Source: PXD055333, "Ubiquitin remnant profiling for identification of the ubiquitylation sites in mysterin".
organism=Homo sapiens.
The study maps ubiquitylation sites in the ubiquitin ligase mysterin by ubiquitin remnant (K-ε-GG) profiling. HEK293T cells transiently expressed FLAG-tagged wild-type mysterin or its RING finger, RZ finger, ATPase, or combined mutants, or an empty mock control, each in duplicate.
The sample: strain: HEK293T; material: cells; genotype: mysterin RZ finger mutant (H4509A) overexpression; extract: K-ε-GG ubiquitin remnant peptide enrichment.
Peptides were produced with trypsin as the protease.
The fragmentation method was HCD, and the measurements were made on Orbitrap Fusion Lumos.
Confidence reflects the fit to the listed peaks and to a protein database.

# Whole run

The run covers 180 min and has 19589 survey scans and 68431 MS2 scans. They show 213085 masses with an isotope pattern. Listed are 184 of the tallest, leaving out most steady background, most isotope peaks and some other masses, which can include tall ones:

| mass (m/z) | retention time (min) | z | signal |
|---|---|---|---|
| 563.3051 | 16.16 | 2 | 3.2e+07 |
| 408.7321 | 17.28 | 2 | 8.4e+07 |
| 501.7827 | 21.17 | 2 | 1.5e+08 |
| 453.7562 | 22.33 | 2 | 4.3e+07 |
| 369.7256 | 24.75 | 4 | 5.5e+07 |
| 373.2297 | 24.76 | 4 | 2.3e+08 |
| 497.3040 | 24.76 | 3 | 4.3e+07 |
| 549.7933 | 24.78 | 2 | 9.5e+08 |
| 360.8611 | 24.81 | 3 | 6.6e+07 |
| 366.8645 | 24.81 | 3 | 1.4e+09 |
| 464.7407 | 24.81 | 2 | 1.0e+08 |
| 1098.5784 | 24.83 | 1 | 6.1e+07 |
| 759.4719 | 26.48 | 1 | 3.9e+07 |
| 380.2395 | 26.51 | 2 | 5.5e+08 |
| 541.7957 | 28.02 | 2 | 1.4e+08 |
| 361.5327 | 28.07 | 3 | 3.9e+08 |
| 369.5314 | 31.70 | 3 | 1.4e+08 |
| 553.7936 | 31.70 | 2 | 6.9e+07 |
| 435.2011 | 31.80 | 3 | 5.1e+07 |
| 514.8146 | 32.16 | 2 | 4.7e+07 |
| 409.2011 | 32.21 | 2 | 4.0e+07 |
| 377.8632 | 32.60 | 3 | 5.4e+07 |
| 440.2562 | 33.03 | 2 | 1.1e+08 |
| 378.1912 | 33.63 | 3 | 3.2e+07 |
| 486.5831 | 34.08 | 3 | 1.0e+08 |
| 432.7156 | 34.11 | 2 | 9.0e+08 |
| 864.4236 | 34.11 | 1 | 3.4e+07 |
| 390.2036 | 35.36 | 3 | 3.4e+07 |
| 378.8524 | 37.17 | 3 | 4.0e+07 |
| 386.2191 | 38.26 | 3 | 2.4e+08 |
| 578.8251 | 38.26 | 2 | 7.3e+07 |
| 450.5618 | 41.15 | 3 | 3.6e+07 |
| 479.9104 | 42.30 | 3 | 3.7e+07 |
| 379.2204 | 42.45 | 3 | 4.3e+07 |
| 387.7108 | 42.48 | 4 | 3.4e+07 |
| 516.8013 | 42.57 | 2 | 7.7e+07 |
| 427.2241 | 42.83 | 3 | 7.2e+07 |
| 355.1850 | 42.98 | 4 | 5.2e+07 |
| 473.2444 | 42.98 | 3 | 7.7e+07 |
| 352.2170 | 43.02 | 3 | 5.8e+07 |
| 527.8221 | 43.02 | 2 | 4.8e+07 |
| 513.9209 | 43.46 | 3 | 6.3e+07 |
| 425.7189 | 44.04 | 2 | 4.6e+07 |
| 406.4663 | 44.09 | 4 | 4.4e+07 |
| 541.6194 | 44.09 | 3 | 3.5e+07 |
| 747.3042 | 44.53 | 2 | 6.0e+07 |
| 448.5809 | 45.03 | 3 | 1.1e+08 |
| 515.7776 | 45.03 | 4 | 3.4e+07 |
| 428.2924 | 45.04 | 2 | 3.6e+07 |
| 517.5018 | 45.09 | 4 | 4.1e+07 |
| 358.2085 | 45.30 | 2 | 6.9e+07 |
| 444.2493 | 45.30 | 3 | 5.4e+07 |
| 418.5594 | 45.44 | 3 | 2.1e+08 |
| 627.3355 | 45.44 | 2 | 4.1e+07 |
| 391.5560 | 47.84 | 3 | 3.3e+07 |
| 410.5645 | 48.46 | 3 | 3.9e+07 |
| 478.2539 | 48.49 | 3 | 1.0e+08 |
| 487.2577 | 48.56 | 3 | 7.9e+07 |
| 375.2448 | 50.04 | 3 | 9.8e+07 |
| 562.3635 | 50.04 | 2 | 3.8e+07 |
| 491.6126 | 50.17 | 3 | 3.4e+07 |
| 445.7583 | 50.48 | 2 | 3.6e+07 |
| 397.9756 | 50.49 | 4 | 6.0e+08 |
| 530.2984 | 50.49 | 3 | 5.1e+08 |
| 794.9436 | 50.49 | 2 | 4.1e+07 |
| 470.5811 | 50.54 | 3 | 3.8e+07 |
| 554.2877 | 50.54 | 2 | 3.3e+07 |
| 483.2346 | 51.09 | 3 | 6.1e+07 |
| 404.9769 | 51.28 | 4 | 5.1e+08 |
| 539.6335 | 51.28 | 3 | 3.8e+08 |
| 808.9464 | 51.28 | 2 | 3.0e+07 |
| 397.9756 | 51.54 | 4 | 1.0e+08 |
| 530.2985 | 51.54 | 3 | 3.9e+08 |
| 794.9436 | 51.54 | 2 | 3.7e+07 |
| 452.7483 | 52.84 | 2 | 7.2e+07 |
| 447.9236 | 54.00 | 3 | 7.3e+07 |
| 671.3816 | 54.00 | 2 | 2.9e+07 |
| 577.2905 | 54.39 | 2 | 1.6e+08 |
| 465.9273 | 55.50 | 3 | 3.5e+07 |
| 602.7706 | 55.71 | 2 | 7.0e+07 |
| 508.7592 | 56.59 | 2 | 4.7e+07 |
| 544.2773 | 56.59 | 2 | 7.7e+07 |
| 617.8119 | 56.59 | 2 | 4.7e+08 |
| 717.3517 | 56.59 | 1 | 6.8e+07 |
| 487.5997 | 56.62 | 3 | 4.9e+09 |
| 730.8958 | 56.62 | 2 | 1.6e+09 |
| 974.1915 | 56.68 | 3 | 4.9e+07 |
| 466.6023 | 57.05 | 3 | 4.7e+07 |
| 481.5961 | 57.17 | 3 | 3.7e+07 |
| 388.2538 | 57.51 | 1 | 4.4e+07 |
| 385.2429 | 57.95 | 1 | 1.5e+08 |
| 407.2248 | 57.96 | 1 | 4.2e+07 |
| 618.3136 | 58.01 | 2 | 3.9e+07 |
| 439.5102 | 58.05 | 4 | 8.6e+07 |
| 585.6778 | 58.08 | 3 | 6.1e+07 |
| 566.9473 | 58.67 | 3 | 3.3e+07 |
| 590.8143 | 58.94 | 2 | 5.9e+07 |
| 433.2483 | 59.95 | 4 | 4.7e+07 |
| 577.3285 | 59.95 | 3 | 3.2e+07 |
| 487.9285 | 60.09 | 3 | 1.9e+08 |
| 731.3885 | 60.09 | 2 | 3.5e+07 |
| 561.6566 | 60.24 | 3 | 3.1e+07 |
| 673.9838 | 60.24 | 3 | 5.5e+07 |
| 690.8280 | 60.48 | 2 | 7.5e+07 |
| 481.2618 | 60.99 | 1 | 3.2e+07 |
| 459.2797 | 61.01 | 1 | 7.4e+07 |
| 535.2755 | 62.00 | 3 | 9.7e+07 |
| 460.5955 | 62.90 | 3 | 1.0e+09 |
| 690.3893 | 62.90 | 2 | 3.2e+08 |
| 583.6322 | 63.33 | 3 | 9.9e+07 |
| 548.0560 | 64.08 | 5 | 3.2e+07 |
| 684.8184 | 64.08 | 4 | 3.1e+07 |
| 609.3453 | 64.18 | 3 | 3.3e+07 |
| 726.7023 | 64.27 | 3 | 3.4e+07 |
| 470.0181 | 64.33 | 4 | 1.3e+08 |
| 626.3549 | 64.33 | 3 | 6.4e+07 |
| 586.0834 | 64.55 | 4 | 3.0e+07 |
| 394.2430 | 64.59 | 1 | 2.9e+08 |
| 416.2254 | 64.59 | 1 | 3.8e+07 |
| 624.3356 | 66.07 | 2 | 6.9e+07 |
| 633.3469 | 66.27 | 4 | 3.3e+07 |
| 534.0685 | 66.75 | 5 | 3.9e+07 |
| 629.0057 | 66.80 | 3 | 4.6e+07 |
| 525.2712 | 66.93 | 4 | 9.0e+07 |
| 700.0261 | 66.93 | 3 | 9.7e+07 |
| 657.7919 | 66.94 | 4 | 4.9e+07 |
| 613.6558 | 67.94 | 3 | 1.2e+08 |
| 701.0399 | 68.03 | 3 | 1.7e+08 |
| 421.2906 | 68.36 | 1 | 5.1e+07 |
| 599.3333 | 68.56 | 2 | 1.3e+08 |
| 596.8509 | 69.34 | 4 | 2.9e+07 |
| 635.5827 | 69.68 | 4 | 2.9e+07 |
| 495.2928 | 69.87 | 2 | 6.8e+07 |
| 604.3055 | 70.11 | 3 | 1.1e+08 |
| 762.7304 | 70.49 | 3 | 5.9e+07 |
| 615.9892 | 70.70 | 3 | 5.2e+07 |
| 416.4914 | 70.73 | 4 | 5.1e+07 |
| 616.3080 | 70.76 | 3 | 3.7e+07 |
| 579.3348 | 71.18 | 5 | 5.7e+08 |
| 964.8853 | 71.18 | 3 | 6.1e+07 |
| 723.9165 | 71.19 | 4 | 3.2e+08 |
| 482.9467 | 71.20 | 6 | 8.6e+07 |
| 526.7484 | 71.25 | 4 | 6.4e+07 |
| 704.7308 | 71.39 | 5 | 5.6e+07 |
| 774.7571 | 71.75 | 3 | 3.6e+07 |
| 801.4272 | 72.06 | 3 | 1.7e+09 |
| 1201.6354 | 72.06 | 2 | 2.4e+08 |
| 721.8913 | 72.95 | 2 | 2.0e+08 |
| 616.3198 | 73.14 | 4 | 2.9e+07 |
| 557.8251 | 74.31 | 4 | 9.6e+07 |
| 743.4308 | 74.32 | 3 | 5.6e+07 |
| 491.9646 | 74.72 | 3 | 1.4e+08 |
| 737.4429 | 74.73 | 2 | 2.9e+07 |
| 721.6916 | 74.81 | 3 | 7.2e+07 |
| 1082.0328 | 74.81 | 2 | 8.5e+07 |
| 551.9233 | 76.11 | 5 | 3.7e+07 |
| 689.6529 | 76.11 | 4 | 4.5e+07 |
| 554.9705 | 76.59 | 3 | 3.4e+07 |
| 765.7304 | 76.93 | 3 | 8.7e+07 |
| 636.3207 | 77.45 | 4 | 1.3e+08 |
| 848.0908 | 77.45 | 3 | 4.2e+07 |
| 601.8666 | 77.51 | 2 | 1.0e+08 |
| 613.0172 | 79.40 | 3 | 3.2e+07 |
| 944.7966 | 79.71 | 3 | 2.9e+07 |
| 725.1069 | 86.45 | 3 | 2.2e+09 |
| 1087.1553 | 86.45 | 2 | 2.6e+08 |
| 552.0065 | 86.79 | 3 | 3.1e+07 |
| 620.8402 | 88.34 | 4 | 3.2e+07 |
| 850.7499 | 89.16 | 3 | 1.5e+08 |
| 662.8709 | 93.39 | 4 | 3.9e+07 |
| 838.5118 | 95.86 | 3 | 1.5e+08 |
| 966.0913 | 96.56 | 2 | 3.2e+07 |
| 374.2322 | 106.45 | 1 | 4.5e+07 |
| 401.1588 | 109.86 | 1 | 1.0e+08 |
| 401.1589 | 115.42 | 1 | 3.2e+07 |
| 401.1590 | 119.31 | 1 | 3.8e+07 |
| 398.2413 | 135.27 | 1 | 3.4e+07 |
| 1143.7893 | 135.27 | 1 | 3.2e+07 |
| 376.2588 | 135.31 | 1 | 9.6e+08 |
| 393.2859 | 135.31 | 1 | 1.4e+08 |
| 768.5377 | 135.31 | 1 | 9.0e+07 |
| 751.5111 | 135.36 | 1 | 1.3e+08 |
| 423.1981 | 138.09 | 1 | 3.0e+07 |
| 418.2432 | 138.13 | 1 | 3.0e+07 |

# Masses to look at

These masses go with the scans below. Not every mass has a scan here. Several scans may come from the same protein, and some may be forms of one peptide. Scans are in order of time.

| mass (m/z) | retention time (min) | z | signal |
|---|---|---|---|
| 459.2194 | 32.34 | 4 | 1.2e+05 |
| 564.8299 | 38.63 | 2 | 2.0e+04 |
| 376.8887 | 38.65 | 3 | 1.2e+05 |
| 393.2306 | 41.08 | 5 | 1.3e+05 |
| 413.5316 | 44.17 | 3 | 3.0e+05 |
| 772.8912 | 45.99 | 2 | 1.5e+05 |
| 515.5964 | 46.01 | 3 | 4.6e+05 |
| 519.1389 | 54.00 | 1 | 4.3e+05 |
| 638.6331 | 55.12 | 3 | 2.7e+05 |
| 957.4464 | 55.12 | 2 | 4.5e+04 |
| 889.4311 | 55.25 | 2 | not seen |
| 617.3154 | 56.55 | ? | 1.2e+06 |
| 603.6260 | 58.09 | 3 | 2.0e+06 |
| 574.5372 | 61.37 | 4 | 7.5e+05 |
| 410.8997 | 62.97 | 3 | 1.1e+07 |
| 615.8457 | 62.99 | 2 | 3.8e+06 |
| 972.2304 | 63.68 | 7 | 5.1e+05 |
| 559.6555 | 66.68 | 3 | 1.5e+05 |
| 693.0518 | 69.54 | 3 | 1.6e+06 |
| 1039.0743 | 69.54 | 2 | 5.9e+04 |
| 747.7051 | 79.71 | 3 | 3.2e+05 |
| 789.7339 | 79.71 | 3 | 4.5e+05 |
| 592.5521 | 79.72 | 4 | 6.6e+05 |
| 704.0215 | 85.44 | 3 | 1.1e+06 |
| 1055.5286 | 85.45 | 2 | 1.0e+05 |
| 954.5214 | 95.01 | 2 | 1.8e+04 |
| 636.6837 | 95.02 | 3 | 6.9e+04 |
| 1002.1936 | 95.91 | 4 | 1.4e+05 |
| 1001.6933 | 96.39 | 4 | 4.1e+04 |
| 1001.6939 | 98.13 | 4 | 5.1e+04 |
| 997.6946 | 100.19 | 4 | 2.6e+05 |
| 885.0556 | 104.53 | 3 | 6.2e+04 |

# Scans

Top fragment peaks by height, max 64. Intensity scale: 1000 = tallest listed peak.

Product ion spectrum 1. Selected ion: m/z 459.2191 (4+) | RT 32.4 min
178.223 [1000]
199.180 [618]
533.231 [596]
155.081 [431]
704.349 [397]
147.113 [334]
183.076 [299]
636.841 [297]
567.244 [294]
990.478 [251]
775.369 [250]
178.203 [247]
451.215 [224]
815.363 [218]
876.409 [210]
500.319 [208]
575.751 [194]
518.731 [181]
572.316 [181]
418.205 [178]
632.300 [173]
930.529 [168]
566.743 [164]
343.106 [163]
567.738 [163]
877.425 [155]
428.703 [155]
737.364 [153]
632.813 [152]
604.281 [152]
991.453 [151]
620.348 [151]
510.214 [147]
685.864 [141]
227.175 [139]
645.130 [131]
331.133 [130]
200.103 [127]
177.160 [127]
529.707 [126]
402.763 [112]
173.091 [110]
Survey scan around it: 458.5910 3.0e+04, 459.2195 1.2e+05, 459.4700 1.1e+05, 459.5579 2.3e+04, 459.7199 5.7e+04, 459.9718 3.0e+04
Annotated peaks: 147.113 -> y_1; 183.076 -> b_2-H2O; 636.841 -> y_9²⁺; 572.316 -> y_8²⁺; 930.529 -> y_6; 343.106 -> b_3-H2O; 737.364 -> y_11²⁺; 173.091 -> a_2
Candidate: EAC(cam)SNENVHK(gg)EFKK
Conf.: 50%
Lower-ranked matches: EAC(cam)SNENVHKEFK(gg)K (prob. 30%); EAC(cam)SNENVHKEFKK(gg) (prob. 5%)

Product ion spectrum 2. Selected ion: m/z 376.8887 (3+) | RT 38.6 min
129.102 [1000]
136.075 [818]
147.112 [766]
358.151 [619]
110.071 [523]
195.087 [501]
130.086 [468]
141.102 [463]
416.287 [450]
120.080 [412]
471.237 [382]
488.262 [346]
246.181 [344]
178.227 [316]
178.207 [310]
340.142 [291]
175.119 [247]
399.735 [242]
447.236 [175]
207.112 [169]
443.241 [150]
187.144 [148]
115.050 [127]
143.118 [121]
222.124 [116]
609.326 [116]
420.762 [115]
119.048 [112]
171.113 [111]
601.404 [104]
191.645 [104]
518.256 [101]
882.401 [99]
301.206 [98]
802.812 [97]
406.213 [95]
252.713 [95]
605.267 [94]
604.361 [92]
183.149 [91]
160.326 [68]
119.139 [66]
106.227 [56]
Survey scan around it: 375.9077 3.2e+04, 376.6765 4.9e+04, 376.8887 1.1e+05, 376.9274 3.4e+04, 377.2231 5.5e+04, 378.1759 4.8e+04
Annotated peaks: 129.102 -> y_1-H2O; 136.075 -> immonium Y; 147.112 -> y_1; 358.151 -> b_3; 110.071 -> immonium H; 195.087 -> b_2; 130.086 -> y_1-NH3; 416.287 -> y_4; 471.237 -> b_4; 246.181 -> y_2; 340.142 -> b_3-H2O; 443.241 -> a_4; 143.118 -> internal GI-CO; 171.113 -> internal GI
Candidate: HGYIK(gg)GIVK
Conf.: 99%

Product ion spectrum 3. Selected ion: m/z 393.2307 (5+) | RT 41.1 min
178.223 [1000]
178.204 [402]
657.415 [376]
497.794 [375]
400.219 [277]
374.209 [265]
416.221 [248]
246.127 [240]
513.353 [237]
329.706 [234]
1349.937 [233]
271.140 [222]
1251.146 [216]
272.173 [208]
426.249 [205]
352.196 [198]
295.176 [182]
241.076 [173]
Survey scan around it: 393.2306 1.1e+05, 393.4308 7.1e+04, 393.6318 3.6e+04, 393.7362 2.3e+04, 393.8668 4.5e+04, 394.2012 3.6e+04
Annotated peaks: 657.415 -> y_6; 497.794 -> y_9²⁺; 400.219 -> b_4; 513.353 -> y_4
Candidate: KAAEVLNK(gg)HSLSGRPLK
Conf.: 65%
Lower-ranked matches: K(gg)AAEVLNKHSLSGRPLK (prob. 25%)

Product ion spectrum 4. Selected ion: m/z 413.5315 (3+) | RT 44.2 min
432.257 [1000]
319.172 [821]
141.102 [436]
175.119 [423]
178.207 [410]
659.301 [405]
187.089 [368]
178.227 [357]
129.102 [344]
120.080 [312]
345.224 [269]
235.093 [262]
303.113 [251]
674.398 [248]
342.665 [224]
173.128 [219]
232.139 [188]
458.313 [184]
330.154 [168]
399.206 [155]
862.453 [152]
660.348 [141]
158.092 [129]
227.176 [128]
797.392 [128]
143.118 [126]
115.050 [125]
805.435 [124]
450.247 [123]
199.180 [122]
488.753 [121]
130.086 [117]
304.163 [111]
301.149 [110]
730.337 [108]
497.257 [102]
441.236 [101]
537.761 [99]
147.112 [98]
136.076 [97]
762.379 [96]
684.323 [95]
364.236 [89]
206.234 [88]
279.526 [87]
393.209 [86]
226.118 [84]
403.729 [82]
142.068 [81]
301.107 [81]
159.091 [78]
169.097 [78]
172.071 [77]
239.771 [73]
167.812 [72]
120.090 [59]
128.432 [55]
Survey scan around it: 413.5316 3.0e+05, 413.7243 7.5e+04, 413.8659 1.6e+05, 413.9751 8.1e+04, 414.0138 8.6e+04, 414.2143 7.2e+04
Annotated peaks: 432.257 -> y_4; 319.172 -> y_3; 175.119 -> y_1; 235.093 -> a_2; 303.113 -> internal MNG; 674.398 -> y_5; 232.139 -> y_2; 862.453 -> y_7; 158.092 -> y_1-NH3; 805.435 -> y_6; 488.753 -> y_8²⁺
Candidate: MMNGMK(gg)LSGR
Conf.: 99%

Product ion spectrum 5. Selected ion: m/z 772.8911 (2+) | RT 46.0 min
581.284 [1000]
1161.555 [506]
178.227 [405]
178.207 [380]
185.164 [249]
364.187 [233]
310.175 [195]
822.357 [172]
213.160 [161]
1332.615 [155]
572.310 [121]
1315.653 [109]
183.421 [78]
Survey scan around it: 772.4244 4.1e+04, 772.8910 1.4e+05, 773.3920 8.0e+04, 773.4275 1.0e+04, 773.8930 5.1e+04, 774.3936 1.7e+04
Annotated peaks: 581.284 -> y_9²⁺; 1161.555 -> y_9; 185.164 -> a_2; 822.357 -> y_7; 213.160 -> b_2; 1332.615 -> y_11
Candidate: VLGNPK(gg)SDEMNVK
Conf.: 90%

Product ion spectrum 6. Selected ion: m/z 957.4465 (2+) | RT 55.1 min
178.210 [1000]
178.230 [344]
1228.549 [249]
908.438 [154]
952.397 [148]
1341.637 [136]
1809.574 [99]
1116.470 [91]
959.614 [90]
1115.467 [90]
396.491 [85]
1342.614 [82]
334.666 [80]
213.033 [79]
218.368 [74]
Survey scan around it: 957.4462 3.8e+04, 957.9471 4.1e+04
Annotated peaks: 1228.549 -> y_10; 952.397 -> y_8; 1341.637 -> y_11; 1116.470 -> y_9 M+1; 1115.467 -> y_9
Candidate: TGDGK(gg)ILYSQC(cam)GDVMR
Conf.: 90%

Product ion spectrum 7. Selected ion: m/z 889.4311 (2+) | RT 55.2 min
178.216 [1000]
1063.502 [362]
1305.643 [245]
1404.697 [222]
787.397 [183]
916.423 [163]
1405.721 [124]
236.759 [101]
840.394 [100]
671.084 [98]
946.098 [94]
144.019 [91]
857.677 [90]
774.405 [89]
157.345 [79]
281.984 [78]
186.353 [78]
Annotated peaks: 1063.502 -> y_9; 1305.643 -> y_10; 1404.697 -> y_11; 787.397 -> y_7; 916.423 -> y_8
Candidate: GC(cam)GVVK(gg)FESPEVAER
Conf.: 90%

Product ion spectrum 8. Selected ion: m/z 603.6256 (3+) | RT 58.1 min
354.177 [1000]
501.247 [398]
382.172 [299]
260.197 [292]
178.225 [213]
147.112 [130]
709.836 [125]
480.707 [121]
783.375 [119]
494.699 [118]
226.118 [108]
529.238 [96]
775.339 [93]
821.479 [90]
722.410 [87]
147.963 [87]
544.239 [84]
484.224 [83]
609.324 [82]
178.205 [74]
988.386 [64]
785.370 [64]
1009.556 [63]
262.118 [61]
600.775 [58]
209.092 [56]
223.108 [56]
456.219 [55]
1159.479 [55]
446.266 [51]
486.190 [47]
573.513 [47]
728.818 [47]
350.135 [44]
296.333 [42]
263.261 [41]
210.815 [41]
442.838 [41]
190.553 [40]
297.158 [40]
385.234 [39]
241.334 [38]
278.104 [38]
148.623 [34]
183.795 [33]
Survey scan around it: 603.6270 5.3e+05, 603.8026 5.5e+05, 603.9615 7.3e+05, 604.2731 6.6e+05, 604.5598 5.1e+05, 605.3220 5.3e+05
Annotated peaks: 260.197 -> y_2; 147.112 -> y_1; 709.836 -> y_12²⁺; 783.375 -> y_13²⁺; 494.699 -> b_8²⁺; 226.118 -> b_2-H2O; 775.339 -> b_13²⁺; 821.479 -> y_7; 722.410 -> y_6; 544.239 -> b_9²⁺; 609.324 -> y_5; 988.386 -> b_8; 600.775 -> b_10²⁺; 446.266 -> y_4; 486.190 -> b_8-NH3²⁺; 350.135 -> internal YAD
Candidate: DKFNEC(cam)GHVLYADIK
Conf.: 99%

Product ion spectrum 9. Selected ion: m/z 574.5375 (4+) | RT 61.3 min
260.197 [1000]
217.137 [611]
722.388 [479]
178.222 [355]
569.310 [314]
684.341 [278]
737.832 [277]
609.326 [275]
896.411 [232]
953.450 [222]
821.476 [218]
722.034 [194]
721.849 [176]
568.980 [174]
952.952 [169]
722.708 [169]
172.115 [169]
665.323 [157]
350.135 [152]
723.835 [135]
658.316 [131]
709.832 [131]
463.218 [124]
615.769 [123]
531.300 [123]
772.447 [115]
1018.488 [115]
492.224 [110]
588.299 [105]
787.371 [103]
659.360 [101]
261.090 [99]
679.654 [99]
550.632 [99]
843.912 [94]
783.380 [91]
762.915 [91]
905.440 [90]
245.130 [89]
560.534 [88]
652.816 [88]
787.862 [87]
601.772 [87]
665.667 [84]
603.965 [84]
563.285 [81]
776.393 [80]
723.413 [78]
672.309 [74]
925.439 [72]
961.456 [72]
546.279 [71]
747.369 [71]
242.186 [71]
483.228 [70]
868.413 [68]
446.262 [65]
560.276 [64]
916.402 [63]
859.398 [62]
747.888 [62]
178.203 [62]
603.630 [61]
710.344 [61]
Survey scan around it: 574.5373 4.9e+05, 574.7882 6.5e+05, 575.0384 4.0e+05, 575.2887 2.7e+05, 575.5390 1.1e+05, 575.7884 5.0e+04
Relative to scan 8, this peptide measures about 486.27 Da heavier. Shared peaks include that scan's y_2, y_4, y_5, y_7, y_12²⁺ and y_13²⁺. Shifted by that mass, divided by the ion's charge: that scan's b_8²⁺ to 737.832 (b_11²⁺ here), b_9²⁺ to 787.371 (b_12²⁺ here), b_10²⁺ to 843.912 (b_13²⁺ here), b_13²⁺ to 1018.488 (b_16²⁺ here).
Annotated peaks: 260.197 -> y_2; 217.137 -> a_2; 684.341 -> y_16³⁺; 737.832 -> b_11²⁺; 609.326 -> y_5; 896.411 -> y_15-NH3²⁺; 821.476 -> y_7; 722.034 -> y_17³⁺; 350.135 -> internal YAD; 709.832 -> y_12²⁺; 463.218 -> internal LYAD; 1018.488 -> b_16²⁺; 492.224 -> b_11³⁺; 588.299 -> y_10²⁺; 787.371 -> b_12²⁺; 843.912 -> b_13²⁺; 783.380 -> y_13²⁺; 245.130 -> b_2; 652.816 -> y_11²⁺; 603.965 -> y_15³⁺ M+1; 925.439 -> b_14²⁺; 242.186 -> y_2-H2O; 446.262 -> y_4; 603.630 -> y_15³⁺
Candidate: MLK(gg)DKFNEC(cam)GHVLYADIK
Conf.: 70%
Lower-ranked matches: MLKDK(gg)FNEC(cam)GHVLYADIK (prob. 30%)

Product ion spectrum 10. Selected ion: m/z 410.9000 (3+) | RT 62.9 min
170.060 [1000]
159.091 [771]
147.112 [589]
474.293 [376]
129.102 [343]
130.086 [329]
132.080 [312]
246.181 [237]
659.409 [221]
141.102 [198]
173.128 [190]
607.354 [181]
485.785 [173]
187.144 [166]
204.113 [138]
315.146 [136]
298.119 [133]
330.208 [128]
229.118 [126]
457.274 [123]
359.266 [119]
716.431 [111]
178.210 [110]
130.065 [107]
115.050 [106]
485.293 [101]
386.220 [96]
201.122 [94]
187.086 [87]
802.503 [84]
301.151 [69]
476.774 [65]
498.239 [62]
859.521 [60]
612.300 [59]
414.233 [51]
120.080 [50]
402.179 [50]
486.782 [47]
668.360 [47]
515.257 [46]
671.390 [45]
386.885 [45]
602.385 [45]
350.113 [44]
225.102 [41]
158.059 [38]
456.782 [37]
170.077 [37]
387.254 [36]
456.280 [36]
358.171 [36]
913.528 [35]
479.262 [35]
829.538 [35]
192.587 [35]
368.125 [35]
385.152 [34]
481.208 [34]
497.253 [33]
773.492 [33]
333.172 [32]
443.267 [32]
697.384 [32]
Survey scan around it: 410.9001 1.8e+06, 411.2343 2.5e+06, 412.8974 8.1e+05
Annotated peaks: 159.091 -> immonium W; 147.112 -> y_1; 474.293 -> y_4; 129.102 -> y_1-H2O; 130.086 -> y_1-NH3; 246.181 -> y_2; 315.146 -> b_2; 298.119 -> b_2-NH3; 359.266 -> y_3; 716.431 -> y_5; 498.239 -> b_4-NH3; 402.179 -> b_3; 515.257 -> b_4; 456.280 -> y_4-H2O; 385.152 -> b_3-NH3; 497.253 -> b_4-H2O
Candidate: WQSLK(gg)DLVK
Conf.: 99%

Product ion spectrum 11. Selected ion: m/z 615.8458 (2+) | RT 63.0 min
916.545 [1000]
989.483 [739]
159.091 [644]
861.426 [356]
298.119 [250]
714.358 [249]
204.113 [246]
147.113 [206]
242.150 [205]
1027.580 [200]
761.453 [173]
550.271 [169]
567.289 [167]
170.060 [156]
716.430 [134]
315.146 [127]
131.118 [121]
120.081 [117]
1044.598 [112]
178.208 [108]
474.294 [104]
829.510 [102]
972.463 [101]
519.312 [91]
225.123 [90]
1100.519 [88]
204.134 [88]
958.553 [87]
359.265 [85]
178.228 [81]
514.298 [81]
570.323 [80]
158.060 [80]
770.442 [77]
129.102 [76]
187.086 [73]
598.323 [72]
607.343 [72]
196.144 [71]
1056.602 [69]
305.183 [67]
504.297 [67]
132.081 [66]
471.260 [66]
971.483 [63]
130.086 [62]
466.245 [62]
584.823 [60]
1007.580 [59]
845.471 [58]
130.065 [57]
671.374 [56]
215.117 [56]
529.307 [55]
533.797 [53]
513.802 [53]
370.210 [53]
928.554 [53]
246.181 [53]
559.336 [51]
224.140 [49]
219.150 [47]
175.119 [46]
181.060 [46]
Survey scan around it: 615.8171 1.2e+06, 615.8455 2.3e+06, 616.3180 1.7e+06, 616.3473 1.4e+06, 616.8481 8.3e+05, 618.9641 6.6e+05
The same neutral mass as scan 10, in a different charge state and at about the same time. Shared peaks include that scan's b_2, y_1, y_2, y_3, y_4 and y_5.
Annotated peaks: 916.545 -> y_7; 159.091 -> immonium W; 298.119 -> b_2-NH3; 147.113 -> y_1; 1027.580 -> y_8-NH3; 716.430 -> y_5; 315.146 -> b_2; 1044.598 -> y_8; 474.294 -> y_4; 829.510 -> y_6; 359.265 -> y_3; 514.298 -> y_8-NH3²⁺; 570.323 -> internal K(gg)DLV; 129.102 -> y_1-H2O; 130.086 -> y_1-NH3; 513.802 -> y_8-H2O²⁺; 246.181 -> y_2
Candidate: WQSLK(gg)DLVK
Conf.: 99%

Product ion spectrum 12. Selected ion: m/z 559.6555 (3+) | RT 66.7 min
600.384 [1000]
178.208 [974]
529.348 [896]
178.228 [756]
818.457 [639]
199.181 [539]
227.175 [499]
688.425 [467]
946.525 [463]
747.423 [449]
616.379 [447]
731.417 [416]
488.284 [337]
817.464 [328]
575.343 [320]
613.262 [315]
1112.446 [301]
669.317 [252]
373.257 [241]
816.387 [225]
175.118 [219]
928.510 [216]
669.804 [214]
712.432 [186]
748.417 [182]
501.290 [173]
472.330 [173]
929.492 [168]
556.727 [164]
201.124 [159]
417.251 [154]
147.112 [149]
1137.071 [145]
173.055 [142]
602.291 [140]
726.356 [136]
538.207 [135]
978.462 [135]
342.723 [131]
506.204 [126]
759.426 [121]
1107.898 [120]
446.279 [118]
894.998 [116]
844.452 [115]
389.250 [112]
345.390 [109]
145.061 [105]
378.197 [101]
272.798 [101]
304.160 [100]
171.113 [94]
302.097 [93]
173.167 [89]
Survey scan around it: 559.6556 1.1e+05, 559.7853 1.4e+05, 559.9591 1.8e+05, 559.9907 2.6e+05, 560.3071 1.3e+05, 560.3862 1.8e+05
Annotated peaks: 600.384 -> y_6; 529.348 -> y_5; 818.457 -> y_8; 946.525 -> b_7; 731.417 -> y_7; 373.257 -> y_3; 175.118 -> y_1; 928.510 -> b_7-H2O; 712.432 -> b_5; 472.330 -> y_4; 929.492 -> b_7-NH3
Candidate: K(gg)LKEVFSMAGVVVR
Conf.: 75%
Lower-ranked matches: KLK(gg)EVFSMAGVVVR (prob. 25%)
Probably co-isolated: GDEELDSLIK, charge 2, m/z 559.78; its peaks: 147.112 -> y_1; 173.055 -> b_2; 302.097 -> b_3; 575.343 -> y_5; 688.425 -> y_6; 817.464 -> y_7

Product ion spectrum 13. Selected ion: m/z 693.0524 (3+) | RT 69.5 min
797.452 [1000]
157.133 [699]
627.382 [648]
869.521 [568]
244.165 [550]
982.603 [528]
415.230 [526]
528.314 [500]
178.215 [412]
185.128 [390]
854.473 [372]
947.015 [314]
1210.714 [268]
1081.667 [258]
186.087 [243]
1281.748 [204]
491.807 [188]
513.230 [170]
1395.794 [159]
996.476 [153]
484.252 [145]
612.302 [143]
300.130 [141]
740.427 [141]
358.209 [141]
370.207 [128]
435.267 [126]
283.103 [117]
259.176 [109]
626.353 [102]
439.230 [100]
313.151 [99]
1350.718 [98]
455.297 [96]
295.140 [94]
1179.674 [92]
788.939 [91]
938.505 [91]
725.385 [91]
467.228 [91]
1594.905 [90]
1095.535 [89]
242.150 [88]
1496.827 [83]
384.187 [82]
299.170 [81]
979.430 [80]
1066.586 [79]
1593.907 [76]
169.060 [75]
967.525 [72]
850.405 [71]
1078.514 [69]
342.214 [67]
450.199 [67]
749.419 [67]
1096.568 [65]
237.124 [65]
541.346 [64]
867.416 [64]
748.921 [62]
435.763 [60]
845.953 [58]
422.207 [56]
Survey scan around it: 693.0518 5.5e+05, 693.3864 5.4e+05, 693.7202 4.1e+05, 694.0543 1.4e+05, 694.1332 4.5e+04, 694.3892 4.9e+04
Annotated peaks: 797.452 -> y_14²⁺; 157.133 -> a_2; 627.382 -> y_6; 869.521 -> y_7; 244.165 -> y_2; 982.603 -> y_8; 415.230 -> y_4; 528.314 -> y_5; 185.128 -> b_2; 854.473 -> y_15²⁺; 947.015 -> y_17²⁺; 1210.714 -> y_10; 1081.667 -> y_9; 186.087 -> internal GQ; 1281.748 -> y_11; 491.807 -> y_8²⁺; 513.230 -> internal PTNAE; 1395.794 -> y_12; 996.476 -> b_10; 484.252 -> b_5; 612.302 -> internal PTNAEV; 300.130 -> internal GQN; 358.209 -> y_3; 370.207 -> b_4; 435.267 -> y_7²⁺; 313.151 -> internal NPT; 455.297 -> internal VLK(gg); 295.140 -> internal NPT-H2O; 788.939 -> y_14-NH3²⁺; 938.505 -> y_17-NH3²⁺; 467.228 -> b_5-NH3; 1594.905 -> y_14 M+1; 1095.535 -> b_11; 242.150 -> b_3; 1496.827 -> y_13; 384.187 -> internal PTNA; 299.170 -> internal LGQ; 1593.907 -> y_14; 850.405 -> b_9-NH3; 1078.514 -> b_11-NH3; 342.214 -> a_4; 749.419 -> y_13²⁺ M+1; 541.346 -> y_9²⁺; 748.921 -> y_13²⁺; 845.953 -> y_15-NH3²⁺
Candidate: ALGQNPTNAEVLK(gg)VLGNPK
Conf.: 99%

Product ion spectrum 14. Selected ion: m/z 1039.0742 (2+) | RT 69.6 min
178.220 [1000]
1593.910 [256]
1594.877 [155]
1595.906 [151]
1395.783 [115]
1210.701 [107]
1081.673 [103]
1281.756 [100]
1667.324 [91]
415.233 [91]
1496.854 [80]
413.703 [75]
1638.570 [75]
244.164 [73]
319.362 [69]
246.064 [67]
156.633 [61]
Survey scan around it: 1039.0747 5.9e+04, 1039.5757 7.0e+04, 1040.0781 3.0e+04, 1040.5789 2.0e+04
The same neutral mass as scan 13, at another charge and at about the same time. Shared peaks include scan 13's y_2, y_4, y_9, y_10, y_11, y_12, y_13 and y_14.
Annotated peaks: 1593.910 -> y_14; 1395.783 -> y_12; 1210.701 -> y_10; 1081.673 -> y_9; 1281.756 -> y_11; 415.233 -> y_4; 1496.854 -> y_13; 244.164 -> y_2
Candidate: ALGQNPTNAEVLK(gg)VLGNPK
Conf.: 90%

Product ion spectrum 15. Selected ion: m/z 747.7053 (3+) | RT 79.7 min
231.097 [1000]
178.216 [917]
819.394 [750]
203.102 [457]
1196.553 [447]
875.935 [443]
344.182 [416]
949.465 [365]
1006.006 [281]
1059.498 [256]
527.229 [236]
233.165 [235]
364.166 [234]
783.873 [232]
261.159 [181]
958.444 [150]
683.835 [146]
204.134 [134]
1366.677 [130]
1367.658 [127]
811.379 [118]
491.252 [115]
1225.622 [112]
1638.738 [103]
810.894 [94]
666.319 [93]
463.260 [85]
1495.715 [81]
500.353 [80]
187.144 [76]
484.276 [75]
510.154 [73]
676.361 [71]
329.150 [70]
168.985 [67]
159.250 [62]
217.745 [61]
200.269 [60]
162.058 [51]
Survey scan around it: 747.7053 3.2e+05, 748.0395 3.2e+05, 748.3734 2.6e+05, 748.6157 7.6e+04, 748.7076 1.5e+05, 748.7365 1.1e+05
Annotated peaks: 231.097 -> b_2; 819.394 -> y_15²⁺; 203.102 -> a_2; 1196.553 -> y_10; 875.935 -> y_16²⁺; 344.182 -> b_3; 949.465 -> y_17²⁺; 1006.006 -> y_18²⁺; 1059.498 -> y_9; 527.229 -> y_4; 233.165 -> internal LF-CO; 364.166 -> y_3; 783.873 -> y_14²⁺; 261.159 -> internal LF; 958.444 -> y_8; 683.835 -> y_12²⁺; 204.134 -> y_2; 1366.677 -> y_12; 491.252 -> b_4; 463.260 -> a_4; 1495.715 -> y_13
Candidate: TELFIAAEGIHTGQFVYC(cam)GK
Conf.: 99%

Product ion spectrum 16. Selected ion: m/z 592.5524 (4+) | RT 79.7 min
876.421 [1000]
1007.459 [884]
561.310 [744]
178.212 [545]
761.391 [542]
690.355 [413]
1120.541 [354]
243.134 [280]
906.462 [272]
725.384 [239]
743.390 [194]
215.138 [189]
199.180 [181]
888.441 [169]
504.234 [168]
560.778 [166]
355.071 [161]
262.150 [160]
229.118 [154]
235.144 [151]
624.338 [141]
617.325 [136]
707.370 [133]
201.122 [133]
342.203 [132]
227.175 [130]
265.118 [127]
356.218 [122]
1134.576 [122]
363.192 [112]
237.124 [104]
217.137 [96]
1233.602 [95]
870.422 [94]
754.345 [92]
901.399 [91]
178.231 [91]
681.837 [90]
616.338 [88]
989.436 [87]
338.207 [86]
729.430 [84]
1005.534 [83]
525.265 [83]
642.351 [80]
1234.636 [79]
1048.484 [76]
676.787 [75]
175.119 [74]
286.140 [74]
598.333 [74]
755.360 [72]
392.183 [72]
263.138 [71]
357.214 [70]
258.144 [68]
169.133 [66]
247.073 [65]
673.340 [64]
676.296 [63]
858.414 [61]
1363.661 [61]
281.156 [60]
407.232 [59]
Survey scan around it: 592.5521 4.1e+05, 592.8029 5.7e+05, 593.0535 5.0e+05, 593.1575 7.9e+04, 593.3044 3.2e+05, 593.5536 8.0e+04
Annotated peaks: 876.421 -> y_7; 1007.459 -> y_8; 561.310 -> y_4; 761.391 -> y_6; 690.355 -> y_5; 1120.541 -> y_9; 243.134 -> internal EL; 906.462 -> b_8; 725.384 -> b_7-H2O; 743.390 -> b_7; 215.138 -> internal EL-CO; 199.180 -> internal LL-CO; 888.441 -> b_8-H2O; 504.234 -> y_8²⁺; 560.778 -> y_9²⁺; 262.150 -> y_2; 229.118 -> internal EV; 624.338 -> b_11²⁺; 617.325 -> y_10²⁺; 201.122 -> internal VT; 342.203 -> internal VEL; 227.175 -> internal LL; 265.118 -> internal TY; 356.218 -> internal ELL; 1134.576 -> b_10; 363.192 -> b_7-H2O²⁺; 237.124 -> internal TY-CO; 1233.602 -> y_10; 681.837 -> y_11²⁺; 989.436 -> y_8-H2O; 338.207 -> internal ELL-H2O; 1005.534 -> b_9; 525.265 -> b_5-H2O; 642.351 -> b_6; 175.119 -> y_1; 286.140 -> internal VGE; 392.183 -> internal YVE; 263.138 -> b_5-H2O²⁺; 357.214 -> b_3; 258.144 -> b_2; 247.073 -> internal MD; 858.414 -> y_7-H2O; 281.156 -> y_4²⁺
Candidate: EKVGEVTYVELLMDAEGK(gg)SR
Conf.: 99%

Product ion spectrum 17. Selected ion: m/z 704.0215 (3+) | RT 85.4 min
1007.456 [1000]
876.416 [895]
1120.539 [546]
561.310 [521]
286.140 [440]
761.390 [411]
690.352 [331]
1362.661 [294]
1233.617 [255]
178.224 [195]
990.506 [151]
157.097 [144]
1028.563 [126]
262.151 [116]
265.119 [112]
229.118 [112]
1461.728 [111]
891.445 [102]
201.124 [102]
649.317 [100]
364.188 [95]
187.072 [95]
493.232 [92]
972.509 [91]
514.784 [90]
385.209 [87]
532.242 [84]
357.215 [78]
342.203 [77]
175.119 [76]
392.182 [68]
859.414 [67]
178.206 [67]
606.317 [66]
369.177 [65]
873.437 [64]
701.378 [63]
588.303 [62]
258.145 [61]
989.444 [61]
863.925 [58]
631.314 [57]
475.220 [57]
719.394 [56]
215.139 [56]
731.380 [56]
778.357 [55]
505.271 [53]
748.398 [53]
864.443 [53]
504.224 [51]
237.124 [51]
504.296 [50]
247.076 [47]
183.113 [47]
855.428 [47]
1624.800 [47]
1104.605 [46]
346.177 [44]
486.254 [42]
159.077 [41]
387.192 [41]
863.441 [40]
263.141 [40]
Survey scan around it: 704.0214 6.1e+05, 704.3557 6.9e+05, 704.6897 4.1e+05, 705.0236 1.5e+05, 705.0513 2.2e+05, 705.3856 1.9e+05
Relative to scan 16, the neutral mass is about 257.14 Da lighter. Recurring here: scan 16's y_4, y_5, y_6, y_7, y_8, y_8²⁺, y_9 and y_10. Moved by the same mass: scan 16's b_6 to 385.209 (b_4 here), b_7 to 486.254 (b_5 here), b_8 to 649.317 (b_6 here), b_9 to 748.398 (b_7 here).
Annotated peaks: 1007.456 -> y_8; 876.416 -> y_7; 1120.539 -> y_9; 561.310 -> y_4; 286.140 -> b_3; 761.390 -> y_6; 690.352 -> y_5; 1362.661 -> y_11; 1233.617 -> y_10; 990.506 -> b_9; 157.097 -> b_2; 262.151 -> y_2; 265.119 -> internal TY; 229.118 -> internal EV; 1461.728 -> y_12; 201.124 -> internal VT; 649.317 -> b_6; 364.188 -> internal VTY; 187.072 -> internal GE; 493.232 -> internal EVTY; 972.509 -> b_9-H2O; 385.209 -> b_4; 357.215 -> a_4; 342.203 -> internal VEL; 175.119 -> y_1; 392.182 -> internal YVE; 859.414 -> b_8-H2O; 258.145 -> a_3; 989.444 -> y_8-H2O; 631.314 -> b_6-H2O; 731.380 -> y_12²⁺; 748.398 -> b_7; 504.224 -> y_8²⁺; 237.124 -> internal TY-CO; 504.296 -> y_3; 247.076 -> internal MD; 183.113 -> internal VT-H2O; 1624.800 -> y_13; 346.177 -> internal VTY-H2O; 486.254 -> b_5; 159.077 -> internal GE-CO; 863.441 -> y_14²⁺; 263.141 -> internal YV
Candidate: VGEVTYVELLMDAEGK(gg)SR
Conf.: 99%

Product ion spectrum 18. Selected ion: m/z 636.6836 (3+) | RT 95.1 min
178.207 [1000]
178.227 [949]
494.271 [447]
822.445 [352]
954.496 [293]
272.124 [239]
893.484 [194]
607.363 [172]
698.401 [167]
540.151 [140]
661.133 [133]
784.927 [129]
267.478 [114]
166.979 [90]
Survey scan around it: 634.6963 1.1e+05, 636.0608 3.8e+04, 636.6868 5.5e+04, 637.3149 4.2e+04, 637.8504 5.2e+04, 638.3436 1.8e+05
Annotated peaks: 494.271 -> y_4; 822.445 -> y_7; 272.124 -> b_3; 893.484 -> y_8; 607.363 -> y_5
Candidate: VGDLFQK(gg)LASQLGVYR
Conf.: 90%

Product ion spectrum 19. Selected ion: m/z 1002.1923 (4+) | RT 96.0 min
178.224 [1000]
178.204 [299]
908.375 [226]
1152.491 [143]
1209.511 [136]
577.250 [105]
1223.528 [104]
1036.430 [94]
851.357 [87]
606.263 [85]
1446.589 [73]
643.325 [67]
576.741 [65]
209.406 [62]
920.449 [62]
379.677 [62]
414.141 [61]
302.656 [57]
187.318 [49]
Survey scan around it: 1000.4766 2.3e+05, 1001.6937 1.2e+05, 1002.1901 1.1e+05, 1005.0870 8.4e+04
Annotated peaks: 908.375 -> y_9; 1152.491 -> y_11; 1209.511 -> y_12; 1223.528 -> y_23²⁺; 1036.430 -> y_19²⁺; 851.357 -> y_8; 606.263 -> y_5; 643.325 -> b_7; 576.741 -> y_11²⁺
Candidate: GIGMGNIGPAGM(ox)GMEGIGFGIN(deam)K(gg)MGGMEGPFGGGMENMGR via the M+1 peak
Conf.: 15%
Lower-ranked matches: GIGMGNIGPAGM(ox)GMEGIGFGINK(gg)MGGMEGPFGGGMENMGR via the M+2 peak (prob. 10%); GIGMGNIGPAGMGM(ox)EGIGFGINK(gg)MGGMEGPFGGGMENMGR via the M+2 peak (prob. 10%); GIGMGNIGPAGMGMEGIGFGINK(gg)M(ox)GGMEGPFGGGMENMGR via the M+2 peak (prob. 10%)

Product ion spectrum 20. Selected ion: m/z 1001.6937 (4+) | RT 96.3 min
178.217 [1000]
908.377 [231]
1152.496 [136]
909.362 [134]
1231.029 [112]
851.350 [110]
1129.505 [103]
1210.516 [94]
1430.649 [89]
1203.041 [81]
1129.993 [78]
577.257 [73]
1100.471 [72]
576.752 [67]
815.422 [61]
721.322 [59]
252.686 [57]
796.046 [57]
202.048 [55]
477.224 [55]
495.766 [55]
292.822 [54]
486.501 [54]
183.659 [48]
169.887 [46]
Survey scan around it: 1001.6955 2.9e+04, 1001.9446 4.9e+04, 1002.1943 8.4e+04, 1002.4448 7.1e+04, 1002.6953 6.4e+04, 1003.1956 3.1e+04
Annotated peaks: 908.377 -> y_9; 1152.496 -> y_11; 1231.029 -> y_23²⁺; 851.350 -> y_8; 577.257 -> y_11²⁺ M+1; 1100.471 -> y_20²⁺; 576.752 -> y_11²⁺; 477.224 -> y_4
Candidate: GIGMGNIGPAGMGMEGIGFGINK(gg)MGGM(ox)EGPFGGGMENMGR
Conf.: 20%
Lower-ranked matches: GIGMGNIGPAGMGMEGIGFGINK(gg)M(ox)GGMEGPFGGGMENMGR (prob. 20%); GIGM(ox)GNIGPAGMGMEGIGFGINK(gg)MGGMEGPFGGGMENMGR (prob. 5%); GIGMGNIGPAGM(ox)GMEGIGFGINK(gg)MGGMEGPFGGGMENMGR (prob. 5%)

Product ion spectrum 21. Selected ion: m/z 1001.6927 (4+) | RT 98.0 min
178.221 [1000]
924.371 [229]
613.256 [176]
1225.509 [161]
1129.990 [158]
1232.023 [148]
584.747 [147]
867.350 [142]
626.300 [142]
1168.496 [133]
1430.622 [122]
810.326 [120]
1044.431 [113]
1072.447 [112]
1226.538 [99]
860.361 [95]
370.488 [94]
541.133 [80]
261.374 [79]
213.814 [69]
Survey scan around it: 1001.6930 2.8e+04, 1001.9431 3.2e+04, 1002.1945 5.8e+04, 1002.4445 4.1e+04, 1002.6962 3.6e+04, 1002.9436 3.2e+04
Annotated peaks: 924.371 -> y_9; 613.256 -> y_12²⁺; 1225.509 -> y_12; 584.747 -> y_11²⁺; 867.350 -> y_8; 626.300 -> b_7-NH3; 1168.496 -> y_11; 1430.622 -> b_16; 810.326 -> y_7; 1226.538 -> b_14-H2O
Candidate: GIGMGNIGPAGMGMEGIGFGINK(gg)MGGMEGPFGGGMENM(ox)GR
Conf.: 35%
Lower-ranked matches: GIGMGNIGPAGMGMEGIGFGINK(gg)MGGMEGPFGGGM(ox)ENMGR (prob. 25%)

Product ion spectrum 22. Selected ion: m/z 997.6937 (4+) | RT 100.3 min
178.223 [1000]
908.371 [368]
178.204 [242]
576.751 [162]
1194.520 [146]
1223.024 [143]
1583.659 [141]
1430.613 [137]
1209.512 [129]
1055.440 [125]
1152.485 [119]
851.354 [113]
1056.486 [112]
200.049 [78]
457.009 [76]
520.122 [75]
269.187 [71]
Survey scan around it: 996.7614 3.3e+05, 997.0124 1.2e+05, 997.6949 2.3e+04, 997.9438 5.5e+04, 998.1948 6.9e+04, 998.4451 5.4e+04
Annotated peaks: 908.371 -> y_9; 576.751 -> y_11²⁺; 1194.520 -> y_22²⁺; 1223.024 -> y_23²⁺; 1583.659 -> y_16; 1430.613 -> b_16; 1209.512 -> y_12; 1055.440 -> y_10; 1152.485 -> y_11; 851.354 -> y_8; 1056.486 -> b_12
Candidate: GIGMGNIGPAGMGMEGIGFGINK(gg)MGGMEGPFGGGMENMGR
Conf.: 90%

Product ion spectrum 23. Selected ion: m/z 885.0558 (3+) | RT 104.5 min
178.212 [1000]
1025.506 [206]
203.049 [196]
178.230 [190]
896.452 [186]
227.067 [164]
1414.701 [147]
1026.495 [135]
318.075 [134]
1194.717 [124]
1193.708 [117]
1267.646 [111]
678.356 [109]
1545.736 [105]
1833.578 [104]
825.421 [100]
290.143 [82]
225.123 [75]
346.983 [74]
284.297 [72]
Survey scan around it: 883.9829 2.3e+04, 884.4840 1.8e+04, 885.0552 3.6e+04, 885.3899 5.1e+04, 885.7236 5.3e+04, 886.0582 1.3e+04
Annotated peaks: 1025.506 -> y_8; 203.049 -> b_1; 896.452 -> y_7; 1414.701 -> y_10; 318.075 -> b_2; 1267.646 -> y_9; 678.356 -> y_5; 825.421 -> y_6; 290.143 -> y_2
Candidate: (ac)-C(cam)DFTEDQTAEFK(gg)EAFQLFDR
Conf.: 90%

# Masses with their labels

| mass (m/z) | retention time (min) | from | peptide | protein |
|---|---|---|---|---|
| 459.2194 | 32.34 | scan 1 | EAC(cam)SNENVHK(gg)EFKK (site uncertain) | FXR2 |
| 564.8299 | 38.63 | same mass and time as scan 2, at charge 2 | HGYIK(gg)GIVK | RPL8 |
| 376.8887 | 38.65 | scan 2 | HGYIK(gg)GIVK | RPL8 |
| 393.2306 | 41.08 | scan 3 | KAAEVLNK(gg)HSLSGRPLK (site uncertain) | HNRNPM |
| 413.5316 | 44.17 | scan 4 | MMNGMK(gg)LSGR | HNRNPM |
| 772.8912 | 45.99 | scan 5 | VLGNPK(gg)SDEMNVK | MYL6 |
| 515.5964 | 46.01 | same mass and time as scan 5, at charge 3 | VLGNPK(gg)SDEMNVK | MYL6 |
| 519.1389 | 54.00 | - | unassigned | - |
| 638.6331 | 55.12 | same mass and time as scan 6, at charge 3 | TGDGK(gg)ILYSQC(cam)GDVMR | MYL6 |
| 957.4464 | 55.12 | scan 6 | TGDGK(gg)ILYSQC(cam)GDVMR | MYL6 |
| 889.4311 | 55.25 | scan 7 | GC(cam)GVVK(gg)FESPEVAER | HNRNPM |
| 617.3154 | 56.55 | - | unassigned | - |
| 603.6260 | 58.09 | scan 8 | DKFNEC(cam)GHVLYADIK | HNRNPM |
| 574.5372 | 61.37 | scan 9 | MLK(gg)DKFNEC(cam)GHVLYADIK (site uncertain) | HNRNPM |
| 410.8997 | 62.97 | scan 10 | WQSLK(gg)DLVK | HNRNPM |
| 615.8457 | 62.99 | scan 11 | WQSLK(gg)DLVK | HNRNPM |
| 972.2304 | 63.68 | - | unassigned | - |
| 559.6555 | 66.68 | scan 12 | K(gg)LKEVFSMAGVVVR (site uncertain) | HNRNPM |
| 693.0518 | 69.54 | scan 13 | ALGQNPTNAEVLK(gg)VLGNPK | MYL6 (or a close relative) |
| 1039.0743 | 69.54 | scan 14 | ALGQNPTNAEVLK(gg)VLGNPK | MYL6 (or a close relative) |
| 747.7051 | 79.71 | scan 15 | TELFIAAEGIHTGQFVYC(cam)GK | RPL8 |
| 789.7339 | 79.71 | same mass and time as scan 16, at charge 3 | EKVGEVTYVELLMDAEGK(gg)SR | HNRNPM |
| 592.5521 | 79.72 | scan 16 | EKVGEVTYVELLMDAEGK(gg)SR | HNRNPM |
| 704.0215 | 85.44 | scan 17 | VGEVTYVELLMDAEGK(gg)SR | HNRNPM |
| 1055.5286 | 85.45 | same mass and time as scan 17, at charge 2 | VGEVTYVELLMDAEGK(gg)SR | HNRNPM |
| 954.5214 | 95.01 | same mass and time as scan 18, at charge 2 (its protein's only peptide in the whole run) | VGDLFQK(gg)LASQLGVYR | BCR (rests on one peptide) |
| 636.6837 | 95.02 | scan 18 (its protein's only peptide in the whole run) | VGDLFQK(gg)LASQLGVYR | BCR (rests on one peptide) |
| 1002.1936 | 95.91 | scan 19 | GIGMGNIGPAGM(ox)GMEGIGFGIN(deam)K(gg)MGGMEGPFGGGMENMGR via the M+1 peak (only a guess) | HNRNPM, if the peptide is right |
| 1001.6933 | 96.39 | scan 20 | GIGMGNIGPAGMGMEGIGFGINK(gg)MGGM(ox)EGPFGGGMENMGR (only a guess) | HNRNPM, if the peptide is right |
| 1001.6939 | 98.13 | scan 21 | GIGMGNIGPAGMGMEGIGFGINK(gg)MGGMEGPFGGGMENM(ox)GR (only a guess) | HNRNPM, if the peptide is right |
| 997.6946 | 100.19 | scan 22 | GIGMGNIGPAGMGMEGIGFGINK(gg)MGGMEGPFGGGMENMGR | HNRNPM |
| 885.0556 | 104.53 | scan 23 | (ac)-C(cam)DFTEDQTAEFK(gg)EAFQLFDR | MYL6 |

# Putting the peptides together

- Scans 2 and 15: 2 peptides of Large ribosomal subunit protein uL2 (RPL8, P62917). These scans cover residues 38-46 and 73-92 of its 257 residues.
- Scans 3, 4, 7, 8, 9, 10, 11, 12, 16, 17 and 22: 10 peptides of Heterogeneous nuclear ribonucleoprotein M (HNRNPM, P52272). These scans cover residues 84-112, 127-143, 219-232, 323-362, 668-685, 693-707 and 711-720 of its 730 residues. Scans 19, 20 and 21 may belong here too.
- Scans 5, 6, 13, 14 and 23: 4 peptides of Myosin light polypeptide 6 (MYL6, P60660). These scans cover residues 2-63 of its 151 residues. 1 of the peptides could also come from a close relative.